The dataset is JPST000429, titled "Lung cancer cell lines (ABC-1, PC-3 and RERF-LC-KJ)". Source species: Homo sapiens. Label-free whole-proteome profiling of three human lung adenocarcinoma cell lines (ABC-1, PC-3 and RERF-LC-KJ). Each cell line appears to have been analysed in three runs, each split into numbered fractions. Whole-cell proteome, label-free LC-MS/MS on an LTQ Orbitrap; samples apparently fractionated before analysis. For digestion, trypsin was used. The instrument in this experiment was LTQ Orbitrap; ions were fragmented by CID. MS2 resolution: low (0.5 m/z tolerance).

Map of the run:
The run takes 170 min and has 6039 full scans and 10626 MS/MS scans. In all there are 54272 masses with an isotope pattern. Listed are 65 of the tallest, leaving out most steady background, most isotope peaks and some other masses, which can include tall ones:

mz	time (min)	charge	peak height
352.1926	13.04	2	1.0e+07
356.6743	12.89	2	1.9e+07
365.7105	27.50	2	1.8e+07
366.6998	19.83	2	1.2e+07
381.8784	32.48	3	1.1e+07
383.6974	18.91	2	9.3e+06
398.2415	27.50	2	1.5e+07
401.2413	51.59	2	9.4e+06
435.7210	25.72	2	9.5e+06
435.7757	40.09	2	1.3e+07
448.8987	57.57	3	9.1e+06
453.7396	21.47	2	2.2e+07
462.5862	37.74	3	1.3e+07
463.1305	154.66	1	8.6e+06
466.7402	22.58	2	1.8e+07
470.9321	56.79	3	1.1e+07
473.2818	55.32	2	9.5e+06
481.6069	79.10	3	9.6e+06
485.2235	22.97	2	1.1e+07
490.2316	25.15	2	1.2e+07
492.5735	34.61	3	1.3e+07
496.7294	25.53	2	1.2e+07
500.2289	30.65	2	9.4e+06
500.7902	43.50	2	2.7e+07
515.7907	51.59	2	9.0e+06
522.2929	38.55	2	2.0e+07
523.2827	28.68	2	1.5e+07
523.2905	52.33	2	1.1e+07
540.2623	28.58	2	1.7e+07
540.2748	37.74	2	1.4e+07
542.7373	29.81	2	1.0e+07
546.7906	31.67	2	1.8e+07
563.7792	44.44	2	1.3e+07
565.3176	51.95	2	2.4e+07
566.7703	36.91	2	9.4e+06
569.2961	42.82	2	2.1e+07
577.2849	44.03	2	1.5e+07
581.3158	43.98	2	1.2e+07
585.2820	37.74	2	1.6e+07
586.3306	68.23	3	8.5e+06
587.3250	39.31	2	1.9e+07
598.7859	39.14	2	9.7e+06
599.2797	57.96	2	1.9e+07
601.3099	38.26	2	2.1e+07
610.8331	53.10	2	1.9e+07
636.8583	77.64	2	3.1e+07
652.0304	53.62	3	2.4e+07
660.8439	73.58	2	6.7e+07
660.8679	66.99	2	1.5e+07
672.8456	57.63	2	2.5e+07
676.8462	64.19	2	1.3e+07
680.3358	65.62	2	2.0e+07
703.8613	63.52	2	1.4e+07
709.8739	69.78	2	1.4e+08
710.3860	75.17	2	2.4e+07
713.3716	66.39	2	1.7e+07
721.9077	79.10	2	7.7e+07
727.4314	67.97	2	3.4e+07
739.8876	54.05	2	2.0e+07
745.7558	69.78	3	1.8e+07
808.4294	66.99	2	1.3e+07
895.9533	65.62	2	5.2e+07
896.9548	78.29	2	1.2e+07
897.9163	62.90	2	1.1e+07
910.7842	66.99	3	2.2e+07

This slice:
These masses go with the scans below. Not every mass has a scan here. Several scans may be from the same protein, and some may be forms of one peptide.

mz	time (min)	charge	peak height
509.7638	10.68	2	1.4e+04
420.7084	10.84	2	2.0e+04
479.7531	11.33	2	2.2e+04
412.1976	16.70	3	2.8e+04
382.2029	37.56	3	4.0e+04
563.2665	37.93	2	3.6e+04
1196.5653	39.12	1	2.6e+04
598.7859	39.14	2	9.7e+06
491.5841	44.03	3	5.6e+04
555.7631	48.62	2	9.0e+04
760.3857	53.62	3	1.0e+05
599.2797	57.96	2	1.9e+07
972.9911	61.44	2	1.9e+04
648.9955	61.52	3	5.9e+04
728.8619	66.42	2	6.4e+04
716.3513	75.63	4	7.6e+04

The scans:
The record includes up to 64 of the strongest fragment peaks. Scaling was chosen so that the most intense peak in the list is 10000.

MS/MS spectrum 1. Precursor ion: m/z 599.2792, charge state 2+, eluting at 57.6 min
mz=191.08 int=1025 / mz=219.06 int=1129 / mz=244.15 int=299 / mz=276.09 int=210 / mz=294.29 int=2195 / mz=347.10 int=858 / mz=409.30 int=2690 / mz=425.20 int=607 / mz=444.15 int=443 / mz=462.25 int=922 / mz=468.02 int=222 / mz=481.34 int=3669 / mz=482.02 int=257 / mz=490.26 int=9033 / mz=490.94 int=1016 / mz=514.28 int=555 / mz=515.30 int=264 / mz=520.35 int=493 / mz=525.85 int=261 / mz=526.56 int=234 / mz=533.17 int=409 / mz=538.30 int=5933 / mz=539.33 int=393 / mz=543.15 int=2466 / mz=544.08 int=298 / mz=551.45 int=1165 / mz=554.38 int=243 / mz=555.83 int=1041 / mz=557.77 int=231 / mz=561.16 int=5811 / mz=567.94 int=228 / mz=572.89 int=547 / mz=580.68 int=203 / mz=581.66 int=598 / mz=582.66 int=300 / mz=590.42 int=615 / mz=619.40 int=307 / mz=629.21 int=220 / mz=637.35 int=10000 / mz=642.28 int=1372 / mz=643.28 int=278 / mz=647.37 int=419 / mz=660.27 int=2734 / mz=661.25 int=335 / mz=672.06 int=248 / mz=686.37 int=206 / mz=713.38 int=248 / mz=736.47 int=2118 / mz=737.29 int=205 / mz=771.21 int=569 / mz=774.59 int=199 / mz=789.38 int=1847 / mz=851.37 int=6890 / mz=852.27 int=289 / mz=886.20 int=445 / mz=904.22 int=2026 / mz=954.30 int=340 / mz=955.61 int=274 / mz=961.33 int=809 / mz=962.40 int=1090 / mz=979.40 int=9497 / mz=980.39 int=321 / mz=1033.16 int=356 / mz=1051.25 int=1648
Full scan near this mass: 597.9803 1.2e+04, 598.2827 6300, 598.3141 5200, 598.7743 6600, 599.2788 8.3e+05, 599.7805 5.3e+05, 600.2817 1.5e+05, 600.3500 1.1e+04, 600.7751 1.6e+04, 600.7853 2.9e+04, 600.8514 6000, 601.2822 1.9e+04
Peak identities: 294.29 (y2), 409.30 (y3), 538.30 (y4), 637.35 (y5), 736.47 (y6), 851.37 (y7), 979.40 (y8), 490.26 (y8 2+), 555.83 (y9 2+), 219.06 (b2), 347.10 (b3), 462.25 (b4), 561.16 (b5), 660.27 (b6), 789.38 (b7), 904.22 (b8), 1051.25 (b9), 276.09 (y2-H2O), 520.35 (y4-H2O), 619.40 (y5-H2O), 961.33 (y8-H2O), 962.40 (y8-NH3), 481.34 (y8-H2O 2+), 444.15 (b4-H2O), 543.15 (b5-H2O), 642.28 (b6-H2O), 771.21 (b7-H2O), 886.20 (b8-H2O), 191.08 (a2), 533.17 (a5), 590.42 (precursor-H2O 2+), 539.33 (y4 M+1), 661.25 (b6 M+1), 737.29 (y6 M+1), 852.27 (y7 M+1), 980.39 (y8 M+1)
ID: SMQDVVEDFK (confidence 99%)

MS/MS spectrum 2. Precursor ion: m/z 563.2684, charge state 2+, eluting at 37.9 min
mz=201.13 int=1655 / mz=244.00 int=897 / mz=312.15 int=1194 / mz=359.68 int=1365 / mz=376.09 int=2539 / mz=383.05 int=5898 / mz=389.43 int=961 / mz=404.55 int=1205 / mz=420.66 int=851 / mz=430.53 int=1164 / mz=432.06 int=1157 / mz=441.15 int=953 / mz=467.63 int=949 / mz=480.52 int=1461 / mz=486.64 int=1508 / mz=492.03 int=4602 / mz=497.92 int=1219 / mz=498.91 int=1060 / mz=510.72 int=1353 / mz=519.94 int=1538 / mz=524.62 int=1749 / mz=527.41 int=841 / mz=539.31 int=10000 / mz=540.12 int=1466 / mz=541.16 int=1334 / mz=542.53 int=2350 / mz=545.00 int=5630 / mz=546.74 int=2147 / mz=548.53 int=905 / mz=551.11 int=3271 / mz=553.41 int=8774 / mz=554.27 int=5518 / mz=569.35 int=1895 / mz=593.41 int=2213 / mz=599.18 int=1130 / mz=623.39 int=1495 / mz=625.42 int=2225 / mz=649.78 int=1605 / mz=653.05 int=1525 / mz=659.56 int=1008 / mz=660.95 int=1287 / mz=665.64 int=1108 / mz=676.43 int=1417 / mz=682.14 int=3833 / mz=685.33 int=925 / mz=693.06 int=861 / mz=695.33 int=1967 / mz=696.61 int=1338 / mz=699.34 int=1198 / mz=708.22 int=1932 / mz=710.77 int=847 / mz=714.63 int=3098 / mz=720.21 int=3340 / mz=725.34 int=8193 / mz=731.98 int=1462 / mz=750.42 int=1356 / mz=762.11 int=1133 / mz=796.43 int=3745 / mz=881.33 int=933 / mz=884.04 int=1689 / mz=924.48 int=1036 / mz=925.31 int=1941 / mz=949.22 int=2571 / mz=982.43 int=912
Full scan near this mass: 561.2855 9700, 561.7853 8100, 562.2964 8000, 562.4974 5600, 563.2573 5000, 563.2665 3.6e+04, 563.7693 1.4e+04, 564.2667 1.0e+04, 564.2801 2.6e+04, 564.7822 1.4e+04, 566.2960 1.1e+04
Peak identities: 376.09 (y3), 539.31 (y4), 725.34 (y5), 796.43 (y6), 925.31 (y7), 201.13 (b2), 750.42 (b6), 312.15 (b3-H2O), 540.12 (y4 M+1)
ID: EAEAWYQTK (confidence 99%)

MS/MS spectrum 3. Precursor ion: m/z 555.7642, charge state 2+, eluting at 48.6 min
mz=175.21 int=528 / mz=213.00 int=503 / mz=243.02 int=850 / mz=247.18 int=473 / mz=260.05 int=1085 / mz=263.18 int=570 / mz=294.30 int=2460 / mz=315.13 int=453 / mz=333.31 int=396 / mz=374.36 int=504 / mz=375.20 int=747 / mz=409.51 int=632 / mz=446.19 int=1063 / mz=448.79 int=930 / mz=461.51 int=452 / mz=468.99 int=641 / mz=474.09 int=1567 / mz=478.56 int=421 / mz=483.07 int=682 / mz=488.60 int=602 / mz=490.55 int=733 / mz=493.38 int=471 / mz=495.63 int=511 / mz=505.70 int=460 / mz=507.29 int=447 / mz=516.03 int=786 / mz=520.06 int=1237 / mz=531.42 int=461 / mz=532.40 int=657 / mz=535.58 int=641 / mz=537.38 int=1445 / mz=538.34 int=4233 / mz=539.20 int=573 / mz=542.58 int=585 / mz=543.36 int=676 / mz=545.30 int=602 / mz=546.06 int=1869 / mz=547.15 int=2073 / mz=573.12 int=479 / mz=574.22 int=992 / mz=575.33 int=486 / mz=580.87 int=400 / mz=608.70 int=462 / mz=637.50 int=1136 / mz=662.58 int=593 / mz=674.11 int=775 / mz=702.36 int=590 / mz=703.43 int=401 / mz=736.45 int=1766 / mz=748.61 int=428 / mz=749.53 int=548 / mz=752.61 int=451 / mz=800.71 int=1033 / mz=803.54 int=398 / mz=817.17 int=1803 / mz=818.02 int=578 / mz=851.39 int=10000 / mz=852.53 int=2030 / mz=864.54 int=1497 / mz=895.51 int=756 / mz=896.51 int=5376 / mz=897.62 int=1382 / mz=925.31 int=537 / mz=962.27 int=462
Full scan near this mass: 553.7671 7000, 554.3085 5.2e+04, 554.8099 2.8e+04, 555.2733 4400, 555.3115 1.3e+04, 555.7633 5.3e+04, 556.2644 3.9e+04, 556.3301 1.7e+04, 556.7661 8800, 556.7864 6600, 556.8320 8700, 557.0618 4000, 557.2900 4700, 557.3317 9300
Against scan 1, the neutral mass is about 87.03 Da lighter. Recurring here: scan 1's y2, y4, y5, y6 and y7. Moved by the same mass: that scan's b3 to 260.05 (b2 here), b4 to 375.20 (b3 here), b5 to 474.09 (b4 here), b7 to 702.36 (b6 here), b8 to 817.17 (b7 here).
Peak identities: 294.30 (y2), 538.34 (y4), 637.50 (y5), 736.45 (y6), 851.39 (y7), 260.05 (b2), 375.20 (b3), 474.09 (b4), 702.36 (b6), 817.17 (b7), 243.02 (b2-NH3), 446.19 (a4), 547.15 (precursor-H2O 2+), 539.20 (y4 M+1), 818.02 (b7 M+1), 852.53 (y7 M+1)
ID: MQDVVEDFK (confidence 99%)

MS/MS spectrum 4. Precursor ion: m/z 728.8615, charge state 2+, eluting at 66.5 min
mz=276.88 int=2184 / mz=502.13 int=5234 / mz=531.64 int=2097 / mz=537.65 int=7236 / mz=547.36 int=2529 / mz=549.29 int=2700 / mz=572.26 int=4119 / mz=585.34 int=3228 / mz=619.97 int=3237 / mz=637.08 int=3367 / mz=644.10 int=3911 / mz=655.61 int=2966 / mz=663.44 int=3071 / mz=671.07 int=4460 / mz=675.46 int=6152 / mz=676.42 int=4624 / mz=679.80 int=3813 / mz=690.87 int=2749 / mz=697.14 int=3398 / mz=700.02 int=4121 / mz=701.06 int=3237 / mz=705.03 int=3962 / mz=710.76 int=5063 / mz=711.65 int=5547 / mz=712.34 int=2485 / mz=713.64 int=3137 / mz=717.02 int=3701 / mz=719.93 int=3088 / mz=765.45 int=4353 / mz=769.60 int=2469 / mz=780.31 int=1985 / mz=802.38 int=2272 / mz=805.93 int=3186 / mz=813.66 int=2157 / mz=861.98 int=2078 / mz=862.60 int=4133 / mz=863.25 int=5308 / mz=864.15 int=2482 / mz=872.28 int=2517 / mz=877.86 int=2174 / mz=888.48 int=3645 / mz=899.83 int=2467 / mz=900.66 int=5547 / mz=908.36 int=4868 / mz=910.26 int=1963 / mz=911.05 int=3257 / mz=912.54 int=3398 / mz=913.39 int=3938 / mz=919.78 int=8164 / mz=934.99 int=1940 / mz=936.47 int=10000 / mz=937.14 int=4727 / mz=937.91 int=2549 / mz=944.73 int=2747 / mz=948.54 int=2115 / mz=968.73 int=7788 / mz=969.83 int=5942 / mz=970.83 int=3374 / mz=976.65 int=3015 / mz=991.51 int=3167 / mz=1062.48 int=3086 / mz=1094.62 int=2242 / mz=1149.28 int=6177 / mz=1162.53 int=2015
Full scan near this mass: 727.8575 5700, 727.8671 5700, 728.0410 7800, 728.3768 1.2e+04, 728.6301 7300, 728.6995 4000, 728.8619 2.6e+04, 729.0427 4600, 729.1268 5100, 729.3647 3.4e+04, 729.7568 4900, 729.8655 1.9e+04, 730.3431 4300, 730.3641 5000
Peak identities: 585.34 (y5), 813.66 (y7), 872.28 (b8), 719.93 (precursor-H2O 2+)
ID: ASTMPRLDPPEDK (confidence 90%)

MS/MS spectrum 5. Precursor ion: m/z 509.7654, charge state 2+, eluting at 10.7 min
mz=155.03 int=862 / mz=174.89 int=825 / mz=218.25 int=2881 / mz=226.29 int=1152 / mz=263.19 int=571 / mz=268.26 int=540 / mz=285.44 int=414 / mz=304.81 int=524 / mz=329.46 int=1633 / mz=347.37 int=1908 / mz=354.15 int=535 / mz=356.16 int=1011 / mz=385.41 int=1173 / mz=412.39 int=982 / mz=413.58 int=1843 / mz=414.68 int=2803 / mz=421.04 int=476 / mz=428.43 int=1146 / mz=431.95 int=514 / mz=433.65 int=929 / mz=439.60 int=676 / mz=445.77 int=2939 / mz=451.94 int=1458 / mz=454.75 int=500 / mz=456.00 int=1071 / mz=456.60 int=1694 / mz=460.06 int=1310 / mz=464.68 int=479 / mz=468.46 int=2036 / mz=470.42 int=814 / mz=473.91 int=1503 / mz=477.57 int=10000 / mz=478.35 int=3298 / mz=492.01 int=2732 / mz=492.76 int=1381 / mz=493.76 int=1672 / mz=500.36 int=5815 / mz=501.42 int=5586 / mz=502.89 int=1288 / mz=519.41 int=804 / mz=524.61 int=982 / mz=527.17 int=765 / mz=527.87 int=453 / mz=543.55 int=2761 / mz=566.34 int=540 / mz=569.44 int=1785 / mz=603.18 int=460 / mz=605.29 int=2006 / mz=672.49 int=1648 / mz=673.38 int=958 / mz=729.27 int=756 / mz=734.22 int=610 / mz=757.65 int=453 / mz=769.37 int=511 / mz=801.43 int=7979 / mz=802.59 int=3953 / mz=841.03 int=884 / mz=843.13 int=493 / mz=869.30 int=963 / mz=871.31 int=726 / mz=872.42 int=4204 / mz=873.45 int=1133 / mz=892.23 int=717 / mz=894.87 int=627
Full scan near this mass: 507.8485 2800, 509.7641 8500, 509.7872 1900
Peak identities: 218.25 (y2), 347.37 (y3), 605.29 (y5), 431.95 (y7 2+), 285.44 (b2), 543.55 (b4), 672.49 (b5), 801.43 (b6), 872.42 (b7), 268.26 (b2-NH3), 500.36 (precursor-H2O 2+), 802.59 (b6 M+1), 873.45 (b7 M+1)
ID: RKEEEEAK (confidence 99%)

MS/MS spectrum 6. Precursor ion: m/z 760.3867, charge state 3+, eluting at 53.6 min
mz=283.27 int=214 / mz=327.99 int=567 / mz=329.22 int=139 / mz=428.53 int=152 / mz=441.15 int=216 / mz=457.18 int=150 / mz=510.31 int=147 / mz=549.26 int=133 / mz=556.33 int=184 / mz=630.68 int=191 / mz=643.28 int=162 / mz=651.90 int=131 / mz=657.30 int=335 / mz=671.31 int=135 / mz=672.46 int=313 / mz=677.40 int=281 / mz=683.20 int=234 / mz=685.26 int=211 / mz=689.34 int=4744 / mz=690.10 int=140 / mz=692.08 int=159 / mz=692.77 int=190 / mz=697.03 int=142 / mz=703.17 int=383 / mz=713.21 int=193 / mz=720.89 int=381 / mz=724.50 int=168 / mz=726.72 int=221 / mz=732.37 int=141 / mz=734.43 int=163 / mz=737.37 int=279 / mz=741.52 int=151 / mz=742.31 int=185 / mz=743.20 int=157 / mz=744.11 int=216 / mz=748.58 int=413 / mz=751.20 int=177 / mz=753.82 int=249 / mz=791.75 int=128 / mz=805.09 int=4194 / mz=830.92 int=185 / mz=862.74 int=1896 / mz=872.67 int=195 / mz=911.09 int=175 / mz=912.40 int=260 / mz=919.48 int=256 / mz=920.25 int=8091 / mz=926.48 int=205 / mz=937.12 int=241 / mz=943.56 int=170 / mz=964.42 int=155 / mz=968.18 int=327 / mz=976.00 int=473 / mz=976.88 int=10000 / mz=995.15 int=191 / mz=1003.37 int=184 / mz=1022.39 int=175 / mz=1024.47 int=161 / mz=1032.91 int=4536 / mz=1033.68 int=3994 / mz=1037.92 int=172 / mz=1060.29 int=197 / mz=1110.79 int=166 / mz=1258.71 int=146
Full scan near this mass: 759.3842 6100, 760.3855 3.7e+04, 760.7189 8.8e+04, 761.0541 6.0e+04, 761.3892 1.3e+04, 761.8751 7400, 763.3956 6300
Peak identities: 677.40 (y6), 920.25 (y8), 805.09 (y15 2+), 862.74 (y16 2+), 976.88 (y18 2+), 1032.91 (y19 2+), 689.34 (y19 3+), 726.72 (y20 3+), 327.99 (b3), 441.15 (b4), 912.40 (b9)
ID: TLIIDDPSGNSFVENPHAPQK (confidence 99%)

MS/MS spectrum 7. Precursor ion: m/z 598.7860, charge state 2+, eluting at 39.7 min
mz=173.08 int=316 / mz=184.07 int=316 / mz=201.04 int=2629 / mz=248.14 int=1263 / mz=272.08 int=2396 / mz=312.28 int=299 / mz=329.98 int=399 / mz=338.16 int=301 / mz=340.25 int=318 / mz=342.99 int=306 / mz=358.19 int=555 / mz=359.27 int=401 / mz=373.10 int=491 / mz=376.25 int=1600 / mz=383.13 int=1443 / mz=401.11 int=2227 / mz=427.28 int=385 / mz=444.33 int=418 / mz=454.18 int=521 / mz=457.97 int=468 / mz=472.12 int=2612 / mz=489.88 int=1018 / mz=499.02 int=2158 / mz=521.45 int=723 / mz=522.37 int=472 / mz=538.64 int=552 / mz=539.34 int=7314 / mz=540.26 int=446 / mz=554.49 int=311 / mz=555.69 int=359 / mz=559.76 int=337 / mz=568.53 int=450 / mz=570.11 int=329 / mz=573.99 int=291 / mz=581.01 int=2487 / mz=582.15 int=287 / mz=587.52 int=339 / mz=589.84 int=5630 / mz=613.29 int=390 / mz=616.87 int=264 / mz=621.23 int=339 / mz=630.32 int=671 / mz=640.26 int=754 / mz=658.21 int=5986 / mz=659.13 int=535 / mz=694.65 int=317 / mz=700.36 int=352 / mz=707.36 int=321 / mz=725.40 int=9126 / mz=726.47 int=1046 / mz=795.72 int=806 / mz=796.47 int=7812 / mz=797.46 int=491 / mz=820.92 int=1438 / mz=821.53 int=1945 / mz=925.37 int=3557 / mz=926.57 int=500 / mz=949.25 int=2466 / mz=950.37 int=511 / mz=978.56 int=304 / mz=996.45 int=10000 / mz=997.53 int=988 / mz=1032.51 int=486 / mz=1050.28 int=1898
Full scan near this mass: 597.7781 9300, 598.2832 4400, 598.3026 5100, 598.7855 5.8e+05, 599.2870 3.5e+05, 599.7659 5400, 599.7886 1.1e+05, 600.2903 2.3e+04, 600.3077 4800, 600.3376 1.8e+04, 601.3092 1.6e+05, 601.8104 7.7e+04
Relative to scan 2, this peptide measures about 71.04 Da heavier. Recurring here: that scan's y3, y4, y5, y6 and y7. Moved by the same mass: scan 2's b2 to 272.08 (b3 here), b6 to 821.53 (b7 here).
Peak identities: 248.14 (y2), 376.25 (y3), 539.34 (y4), 725.40 (y5), 796.47 (y6), 925.37 (y7), 996.45 (y8), 499.02 (y8 2+), 201.04 (b2), 272.08 (b3), 401.11 (b4), 472.12 (b5), 658.21 (b6), 821.53 (b7), 949.25 (b8), 1050.28 (b9), 358.19 (y3-H2O), 707.36 (y5-H2O), 978.56 (y8-H2O), 489.88 (y8-H2O 2+), 383.13 (b4-H2O), 454.18 (b5-H2O), 640.26 (b6-H2O), 1032.51 (b9-H2O), 173.08 (a2), 373.10 (a4), 589.84 (precursor-H2O 2+), 540.26 (y4 M+1), 659.13 (b6 M+1), 726.47 (y5 M+1), 797.46 (y6 M+1), 926.57 (y7 M+1), 950.37 (b8 M+1), 997.53 (y8 M+1)
ID: AEAEAWYQTK (confidence 99%)

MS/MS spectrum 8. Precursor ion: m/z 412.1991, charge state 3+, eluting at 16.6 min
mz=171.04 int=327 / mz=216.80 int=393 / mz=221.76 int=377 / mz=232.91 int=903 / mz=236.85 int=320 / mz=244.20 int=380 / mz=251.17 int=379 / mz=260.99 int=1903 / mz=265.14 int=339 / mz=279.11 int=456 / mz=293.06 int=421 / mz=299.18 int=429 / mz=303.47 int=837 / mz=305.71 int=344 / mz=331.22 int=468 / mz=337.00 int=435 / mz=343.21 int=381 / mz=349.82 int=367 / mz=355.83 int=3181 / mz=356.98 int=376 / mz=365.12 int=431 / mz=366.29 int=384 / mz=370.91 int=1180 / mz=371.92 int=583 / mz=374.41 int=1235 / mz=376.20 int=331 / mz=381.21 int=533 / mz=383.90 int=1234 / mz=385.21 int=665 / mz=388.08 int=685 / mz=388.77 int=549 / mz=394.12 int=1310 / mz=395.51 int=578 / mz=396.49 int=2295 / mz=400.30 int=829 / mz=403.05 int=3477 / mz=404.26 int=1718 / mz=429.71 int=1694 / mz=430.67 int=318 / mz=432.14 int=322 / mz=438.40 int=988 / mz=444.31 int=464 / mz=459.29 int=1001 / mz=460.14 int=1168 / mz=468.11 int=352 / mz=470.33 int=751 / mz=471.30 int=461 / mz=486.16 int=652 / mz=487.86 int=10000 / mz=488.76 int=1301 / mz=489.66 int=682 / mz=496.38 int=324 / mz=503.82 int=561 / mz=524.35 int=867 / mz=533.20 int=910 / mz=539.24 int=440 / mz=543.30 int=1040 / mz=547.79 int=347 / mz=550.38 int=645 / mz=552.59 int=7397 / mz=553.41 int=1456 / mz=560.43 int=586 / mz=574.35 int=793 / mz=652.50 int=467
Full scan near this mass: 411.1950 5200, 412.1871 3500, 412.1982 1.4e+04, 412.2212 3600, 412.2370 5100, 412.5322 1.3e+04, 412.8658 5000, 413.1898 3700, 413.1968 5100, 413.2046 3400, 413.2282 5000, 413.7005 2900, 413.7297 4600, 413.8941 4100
Peak identities: 260.99 (y2), 374.41 (y3), 487.86 (b8 2+)
ID: M[Oxidation]EINPEMLNK (confidence 20%); or MEINPEM[Oxidation]LNK (confidence 15%); or MEVQGEEEKR (confidence 5%)

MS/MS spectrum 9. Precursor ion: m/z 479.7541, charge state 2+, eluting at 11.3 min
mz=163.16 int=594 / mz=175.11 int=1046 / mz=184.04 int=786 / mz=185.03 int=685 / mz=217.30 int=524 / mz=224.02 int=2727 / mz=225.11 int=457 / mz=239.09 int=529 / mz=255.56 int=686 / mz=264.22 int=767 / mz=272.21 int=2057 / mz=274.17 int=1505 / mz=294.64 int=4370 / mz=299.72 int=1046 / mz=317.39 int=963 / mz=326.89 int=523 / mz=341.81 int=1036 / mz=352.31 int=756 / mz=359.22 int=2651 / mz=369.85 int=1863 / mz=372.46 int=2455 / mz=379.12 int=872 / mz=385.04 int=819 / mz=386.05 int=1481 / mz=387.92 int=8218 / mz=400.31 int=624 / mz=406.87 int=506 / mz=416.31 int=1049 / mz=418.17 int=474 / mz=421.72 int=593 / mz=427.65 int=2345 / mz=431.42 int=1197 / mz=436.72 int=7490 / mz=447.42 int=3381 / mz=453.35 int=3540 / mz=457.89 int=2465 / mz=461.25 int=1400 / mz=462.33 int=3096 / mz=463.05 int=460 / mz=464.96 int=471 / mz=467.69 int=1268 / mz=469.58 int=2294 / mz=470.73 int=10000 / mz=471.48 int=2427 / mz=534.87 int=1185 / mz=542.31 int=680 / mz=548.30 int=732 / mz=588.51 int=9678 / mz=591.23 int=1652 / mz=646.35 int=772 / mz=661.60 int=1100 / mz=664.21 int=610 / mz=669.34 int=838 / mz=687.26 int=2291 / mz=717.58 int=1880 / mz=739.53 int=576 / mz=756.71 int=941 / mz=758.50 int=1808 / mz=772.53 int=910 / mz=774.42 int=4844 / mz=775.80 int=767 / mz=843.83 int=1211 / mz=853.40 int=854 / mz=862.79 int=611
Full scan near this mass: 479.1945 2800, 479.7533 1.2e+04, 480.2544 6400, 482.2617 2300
Peak identities: 175.11 (y1), 272.21 (y2), 400.31 (y3), 588.51 (y5), 294.64 (y5 2+), 717.58 (y6), 359.22 (y6 2+), 774.42 (y7), 387.92 (y7 2+), 436.72 (y8 2+), 687.26 (b7), 853.40 (y8-H2O), 224.02 (b3-H2O), 669.34 (b7-H2O), 470.73 (precursor-H2O 2+)
ID: SPGETSKPR (confidence 90%)

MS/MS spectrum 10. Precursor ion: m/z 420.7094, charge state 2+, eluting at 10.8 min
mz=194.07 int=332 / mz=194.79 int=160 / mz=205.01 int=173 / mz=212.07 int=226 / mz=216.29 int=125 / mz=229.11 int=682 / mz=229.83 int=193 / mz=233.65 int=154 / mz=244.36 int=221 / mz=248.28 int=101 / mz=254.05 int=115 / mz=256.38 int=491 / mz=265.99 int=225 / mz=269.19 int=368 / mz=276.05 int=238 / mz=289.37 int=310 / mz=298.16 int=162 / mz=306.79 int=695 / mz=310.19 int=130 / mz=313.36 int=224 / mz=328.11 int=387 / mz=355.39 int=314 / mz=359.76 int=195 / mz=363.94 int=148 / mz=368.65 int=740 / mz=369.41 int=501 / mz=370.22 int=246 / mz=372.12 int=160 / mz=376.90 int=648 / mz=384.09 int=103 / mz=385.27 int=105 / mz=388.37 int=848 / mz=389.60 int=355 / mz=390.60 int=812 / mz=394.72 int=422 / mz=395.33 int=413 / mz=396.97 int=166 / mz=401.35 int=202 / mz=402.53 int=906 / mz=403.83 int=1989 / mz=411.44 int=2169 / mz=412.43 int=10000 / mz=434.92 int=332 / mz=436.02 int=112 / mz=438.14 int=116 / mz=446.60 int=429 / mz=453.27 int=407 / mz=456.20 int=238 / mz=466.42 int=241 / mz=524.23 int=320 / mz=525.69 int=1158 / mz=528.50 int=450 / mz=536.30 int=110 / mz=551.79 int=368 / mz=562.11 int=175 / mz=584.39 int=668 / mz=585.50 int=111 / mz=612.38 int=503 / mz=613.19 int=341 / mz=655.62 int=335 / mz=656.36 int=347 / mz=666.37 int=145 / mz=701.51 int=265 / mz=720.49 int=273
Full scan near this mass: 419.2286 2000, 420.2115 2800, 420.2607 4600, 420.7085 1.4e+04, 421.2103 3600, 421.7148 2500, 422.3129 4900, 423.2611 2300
Peak identities: 289.37 (y2), 388.37 (y3), 612.38 (y5), 229.11 (b2), 453.27 (b4), 212.07 (b2-NH3), 411.44 (precursor-H2O 2+)
ID: NNSHVNR (confidence 99%)

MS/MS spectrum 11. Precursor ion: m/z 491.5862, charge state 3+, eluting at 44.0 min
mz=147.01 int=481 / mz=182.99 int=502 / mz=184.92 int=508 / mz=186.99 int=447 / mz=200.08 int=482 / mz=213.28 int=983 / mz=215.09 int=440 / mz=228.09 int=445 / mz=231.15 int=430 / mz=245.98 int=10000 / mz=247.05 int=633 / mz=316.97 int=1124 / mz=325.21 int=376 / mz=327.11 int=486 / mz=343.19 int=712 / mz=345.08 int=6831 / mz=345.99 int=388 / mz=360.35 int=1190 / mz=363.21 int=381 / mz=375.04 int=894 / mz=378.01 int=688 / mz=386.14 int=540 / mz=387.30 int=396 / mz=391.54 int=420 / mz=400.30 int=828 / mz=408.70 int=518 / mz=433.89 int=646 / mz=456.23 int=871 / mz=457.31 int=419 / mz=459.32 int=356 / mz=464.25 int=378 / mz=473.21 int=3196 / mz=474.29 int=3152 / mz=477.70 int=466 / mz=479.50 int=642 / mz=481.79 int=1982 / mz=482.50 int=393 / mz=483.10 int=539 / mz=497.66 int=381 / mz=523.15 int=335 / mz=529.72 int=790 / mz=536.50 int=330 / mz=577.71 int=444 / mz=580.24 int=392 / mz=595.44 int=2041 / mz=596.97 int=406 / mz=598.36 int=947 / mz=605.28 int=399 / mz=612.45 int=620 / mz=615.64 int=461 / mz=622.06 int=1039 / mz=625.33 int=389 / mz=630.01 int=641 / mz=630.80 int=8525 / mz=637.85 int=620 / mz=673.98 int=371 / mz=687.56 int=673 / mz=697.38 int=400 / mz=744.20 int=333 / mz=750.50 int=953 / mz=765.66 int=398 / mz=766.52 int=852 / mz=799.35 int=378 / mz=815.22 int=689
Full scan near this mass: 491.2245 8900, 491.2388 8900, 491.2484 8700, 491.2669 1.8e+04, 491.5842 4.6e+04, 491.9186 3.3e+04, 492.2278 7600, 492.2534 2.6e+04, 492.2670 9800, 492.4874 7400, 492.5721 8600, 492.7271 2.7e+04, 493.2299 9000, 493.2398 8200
Peak identities: 245.98 (y2), 408.70 (y8 2+), 473.21 (y9 2+), 744.20 (b7), 316.97 (y3 or b3)
ID: NSDVLQSPLDSAAR (confidence 90%)

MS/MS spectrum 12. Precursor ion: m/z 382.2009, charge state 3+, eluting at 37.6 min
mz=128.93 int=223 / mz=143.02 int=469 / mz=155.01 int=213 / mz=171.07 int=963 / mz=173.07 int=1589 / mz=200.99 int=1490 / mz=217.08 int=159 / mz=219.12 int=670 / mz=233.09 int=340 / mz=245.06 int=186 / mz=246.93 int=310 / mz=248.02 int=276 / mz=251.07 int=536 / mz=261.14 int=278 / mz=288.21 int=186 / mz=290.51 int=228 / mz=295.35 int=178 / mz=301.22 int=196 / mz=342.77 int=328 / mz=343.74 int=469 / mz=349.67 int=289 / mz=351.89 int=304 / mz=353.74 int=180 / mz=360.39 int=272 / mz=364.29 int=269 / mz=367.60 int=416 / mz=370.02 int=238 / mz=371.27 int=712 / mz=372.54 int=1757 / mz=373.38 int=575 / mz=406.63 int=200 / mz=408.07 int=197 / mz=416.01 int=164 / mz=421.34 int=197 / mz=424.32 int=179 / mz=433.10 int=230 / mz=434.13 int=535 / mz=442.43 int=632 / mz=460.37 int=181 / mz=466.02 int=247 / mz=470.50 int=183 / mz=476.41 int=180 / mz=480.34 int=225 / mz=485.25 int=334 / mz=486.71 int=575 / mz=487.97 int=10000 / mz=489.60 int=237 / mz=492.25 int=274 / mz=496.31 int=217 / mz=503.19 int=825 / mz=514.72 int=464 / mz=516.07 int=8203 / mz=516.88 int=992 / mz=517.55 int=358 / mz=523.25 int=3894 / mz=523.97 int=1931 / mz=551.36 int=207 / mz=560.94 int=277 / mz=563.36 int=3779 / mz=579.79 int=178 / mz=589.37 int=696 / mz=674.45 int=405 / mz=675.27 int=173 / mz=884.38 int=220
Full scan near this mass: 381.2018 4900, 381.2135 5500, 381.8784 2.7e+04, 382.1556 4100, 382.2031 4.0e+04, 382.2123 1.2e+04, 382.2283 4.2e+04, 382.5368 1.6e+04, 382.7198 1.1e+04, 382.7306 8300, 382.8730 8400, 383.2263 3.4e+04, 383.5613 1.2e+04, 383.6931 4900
Peak identities: 487.97 (y4), 171.07 (b3 2+), 884.38 (b9)
ID: DPQGNGSDLIK selected as M+1 (confidence 45%)

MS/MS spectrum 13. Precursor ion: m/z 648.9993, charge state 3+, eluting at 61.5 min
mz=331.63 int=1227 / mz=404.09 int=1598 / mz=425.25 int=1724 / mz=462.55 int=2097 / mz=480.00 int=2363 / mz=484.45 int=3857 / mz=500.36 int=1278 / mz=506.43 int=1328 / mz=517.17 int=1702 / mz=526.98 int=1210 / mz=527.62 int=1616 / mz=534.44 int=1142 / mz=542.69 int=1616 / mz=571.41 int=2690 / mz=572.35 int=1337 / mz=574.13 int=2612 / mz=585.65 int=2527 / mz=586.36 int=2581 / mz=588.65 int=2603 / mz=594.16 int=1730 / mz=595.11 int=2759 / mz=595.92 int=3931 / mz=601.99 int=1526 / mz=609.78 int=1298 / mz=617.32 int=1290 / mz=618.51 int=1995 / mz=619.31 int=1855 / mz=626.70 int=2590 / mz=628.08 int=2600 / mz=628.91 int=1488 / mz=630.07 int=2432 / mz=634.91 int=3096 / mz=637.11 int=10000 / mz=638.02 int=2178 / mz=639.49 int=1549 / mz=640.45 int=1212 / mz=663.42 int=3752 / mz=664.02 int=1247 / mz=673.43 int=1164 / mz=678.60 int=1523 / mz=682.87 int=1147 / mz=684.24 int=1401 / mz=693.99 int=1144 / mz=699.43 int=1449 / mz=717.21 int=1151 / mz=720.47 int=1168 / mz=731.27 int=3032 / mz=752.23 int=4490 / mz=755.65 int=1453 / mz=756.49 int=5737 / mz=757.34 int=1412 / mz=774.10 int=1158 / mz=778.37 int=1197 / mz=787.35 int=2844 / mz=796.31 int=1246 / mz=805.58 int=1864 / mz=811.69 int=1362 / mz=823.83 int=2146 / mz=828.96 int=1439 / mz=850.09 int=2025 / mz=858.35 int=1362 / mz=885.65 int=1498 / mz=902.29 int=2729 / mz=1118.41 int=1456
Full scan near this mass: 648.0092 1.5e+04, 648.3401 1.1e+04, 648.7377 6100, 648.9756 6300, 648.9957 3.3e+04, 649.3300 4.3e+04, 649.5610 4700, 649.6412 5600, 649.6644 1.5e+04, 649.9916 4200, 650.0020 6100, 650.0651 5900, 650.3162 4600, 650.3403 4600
Peak identities: 484.45 (y4), 571.41 (y5), 699.43 (y6), 756.49 (y7), 480.00 (y9 2+), 752.23 (y15 2+), 787.35 (y16 2+), 902.29 (y19 2+), 1118.41 (b13), 731.27 (b17 2+), 425.25 (b6-H2O), 572.35 (y5 M+1), 757.34 (y7 M+1)
ID: AASAAAVDAGMAMAGQSPVLR (confidence 99%)

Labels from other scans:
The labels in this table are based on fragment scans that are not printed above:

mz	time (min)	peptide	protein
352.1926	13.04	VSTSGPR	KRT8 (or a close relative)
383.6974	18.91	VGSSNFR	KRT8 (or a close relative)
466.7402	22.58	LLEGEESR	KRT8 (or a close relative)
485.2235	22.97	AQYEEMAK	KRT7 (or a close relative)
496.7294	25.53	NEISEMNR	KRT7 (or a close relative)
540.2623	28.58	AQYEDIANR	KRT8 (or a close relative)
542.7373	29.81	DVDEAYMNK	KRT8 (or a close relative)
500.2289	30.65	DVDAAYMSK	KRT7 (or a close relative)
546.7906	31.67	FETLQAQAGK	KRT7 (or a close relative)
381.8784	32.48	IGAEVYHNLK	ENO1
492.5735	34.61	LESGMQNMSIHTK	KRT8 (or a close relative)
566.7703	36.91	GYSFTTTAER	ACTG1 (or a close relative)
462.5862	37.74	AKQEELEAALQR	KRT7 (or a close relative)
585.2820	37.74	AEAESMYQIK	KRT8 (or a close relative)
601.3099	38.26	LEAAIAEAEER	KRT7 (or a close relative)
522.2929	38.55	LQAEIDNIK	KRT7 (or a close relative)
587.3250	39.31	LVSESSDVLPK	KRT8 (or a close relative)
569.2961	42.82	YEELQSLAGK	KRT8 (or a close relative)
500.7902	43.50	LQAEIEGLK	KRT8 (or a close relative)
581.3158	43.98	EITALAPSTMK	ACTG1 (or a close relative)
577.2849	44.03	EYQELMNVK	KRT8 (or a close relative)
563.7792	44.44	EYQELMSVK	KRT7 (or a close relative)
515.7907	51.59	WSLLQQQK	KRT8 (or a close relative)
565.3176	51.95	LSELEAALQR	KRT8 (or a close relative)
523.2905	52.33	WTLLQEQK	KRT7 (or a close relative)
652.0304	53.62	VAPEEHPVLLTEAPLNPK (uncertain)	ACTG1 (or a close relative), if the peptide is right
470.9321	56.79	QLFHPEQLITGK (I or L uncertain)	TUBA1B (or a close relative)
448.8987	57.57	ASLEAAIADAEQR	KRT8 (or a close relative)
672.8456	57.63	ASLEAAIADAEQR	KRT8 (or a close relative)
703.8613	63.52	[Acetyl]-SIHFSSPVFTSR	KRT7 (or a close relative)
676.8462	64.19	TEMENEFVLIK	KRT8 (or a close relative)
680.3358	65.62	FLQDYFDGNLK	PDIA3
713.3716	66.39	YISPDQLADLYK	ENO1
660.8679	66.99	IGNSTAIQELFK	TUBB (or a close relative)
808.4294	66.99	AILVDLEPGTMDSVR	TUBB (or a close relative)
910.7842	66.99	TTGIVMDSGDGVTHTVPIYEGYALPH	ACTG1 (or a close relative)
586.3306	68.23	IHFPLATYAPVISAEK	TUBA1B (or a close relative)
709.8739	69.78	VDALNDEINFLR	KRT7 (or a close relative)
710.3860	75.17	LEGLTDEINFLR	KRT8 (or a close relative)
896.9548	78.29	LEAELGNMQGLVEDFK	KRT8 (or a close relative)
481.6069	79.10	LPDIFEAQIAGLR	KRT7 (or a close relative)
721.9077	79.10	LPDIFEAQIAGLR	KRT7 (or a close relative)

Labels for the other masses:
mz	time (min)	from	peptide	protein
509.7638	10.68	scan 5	RKEEEEAK	NUDCD3 (or a close relative)
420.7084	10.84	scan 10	NNSHVNR	THUMPD1
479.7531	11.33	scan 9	SPGETSKPR	-
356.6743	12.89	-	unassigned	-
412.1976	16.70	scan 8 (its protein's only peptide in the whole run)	M[Oxidation]EINPEMLNK (only a guess)	UCHL1, if the peptide is right (rests on one peptide)
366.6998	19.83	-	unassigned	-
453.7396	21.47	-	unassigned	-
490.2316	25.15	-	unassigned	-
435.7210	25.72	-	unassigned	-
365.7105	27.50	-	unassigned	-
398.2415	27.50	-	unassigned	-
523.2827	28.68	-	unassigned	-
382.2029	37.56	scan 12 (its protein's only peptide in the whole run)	DPQGNGSDLIK selected as M+1 (only a guess)	DST, if the peptide is right (rests on one peptide)
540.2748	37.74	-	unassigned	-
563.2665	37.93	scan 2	EAEAWYQTK	KRT7 (or a close relative)
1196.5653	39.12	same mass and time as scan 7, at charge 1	AEAEAWYQTK	KRT7 (or a close relative)
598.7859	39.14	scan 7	AEAEAWYQTK	KRT7 (or a close relative)
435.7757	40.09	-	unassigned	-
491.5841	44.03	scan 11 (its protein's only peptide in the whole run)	NSDVLQSPLDSAAR	COLGALT1 (rests on one peptide)
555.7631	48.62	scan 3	MQDVVEDFK	KRT7 (or a close relative)
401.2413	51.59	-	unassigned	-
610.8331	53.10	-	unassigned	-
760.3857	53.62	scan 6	TLIIDDPSGNSFVENPHAPQK	ZPR1
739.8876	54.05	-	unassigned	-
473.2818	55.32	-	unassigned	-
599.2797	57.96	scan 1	SMQDVVEDFK	KRT7 (or a close relative)
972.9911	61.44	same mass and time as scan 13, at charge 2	AASAAAVDAGMAMAGQSPVLR	PTBP1
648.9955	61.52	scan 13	AASAAAVDAGMAMAGQSPVLR	PTBP1
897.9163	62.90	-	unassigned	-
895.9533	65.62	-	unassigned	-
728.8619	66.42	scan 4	ASTMPRLDPPEDK	RBM22
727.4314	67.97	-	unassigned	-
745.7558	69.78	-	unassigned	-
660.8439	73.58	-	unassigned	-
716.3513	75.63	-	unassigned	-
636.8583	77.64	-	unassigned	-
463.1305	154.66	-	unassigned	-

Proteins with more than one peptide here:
- Scans 1, 2, 3 and 7: 4 peptides of Keratin, type II cytoskeletal 7 (KRT7, P08729). These scans cover residues 168-177 and 277-286 of its 469 residues. 3 of the peptides could also come from a close relative.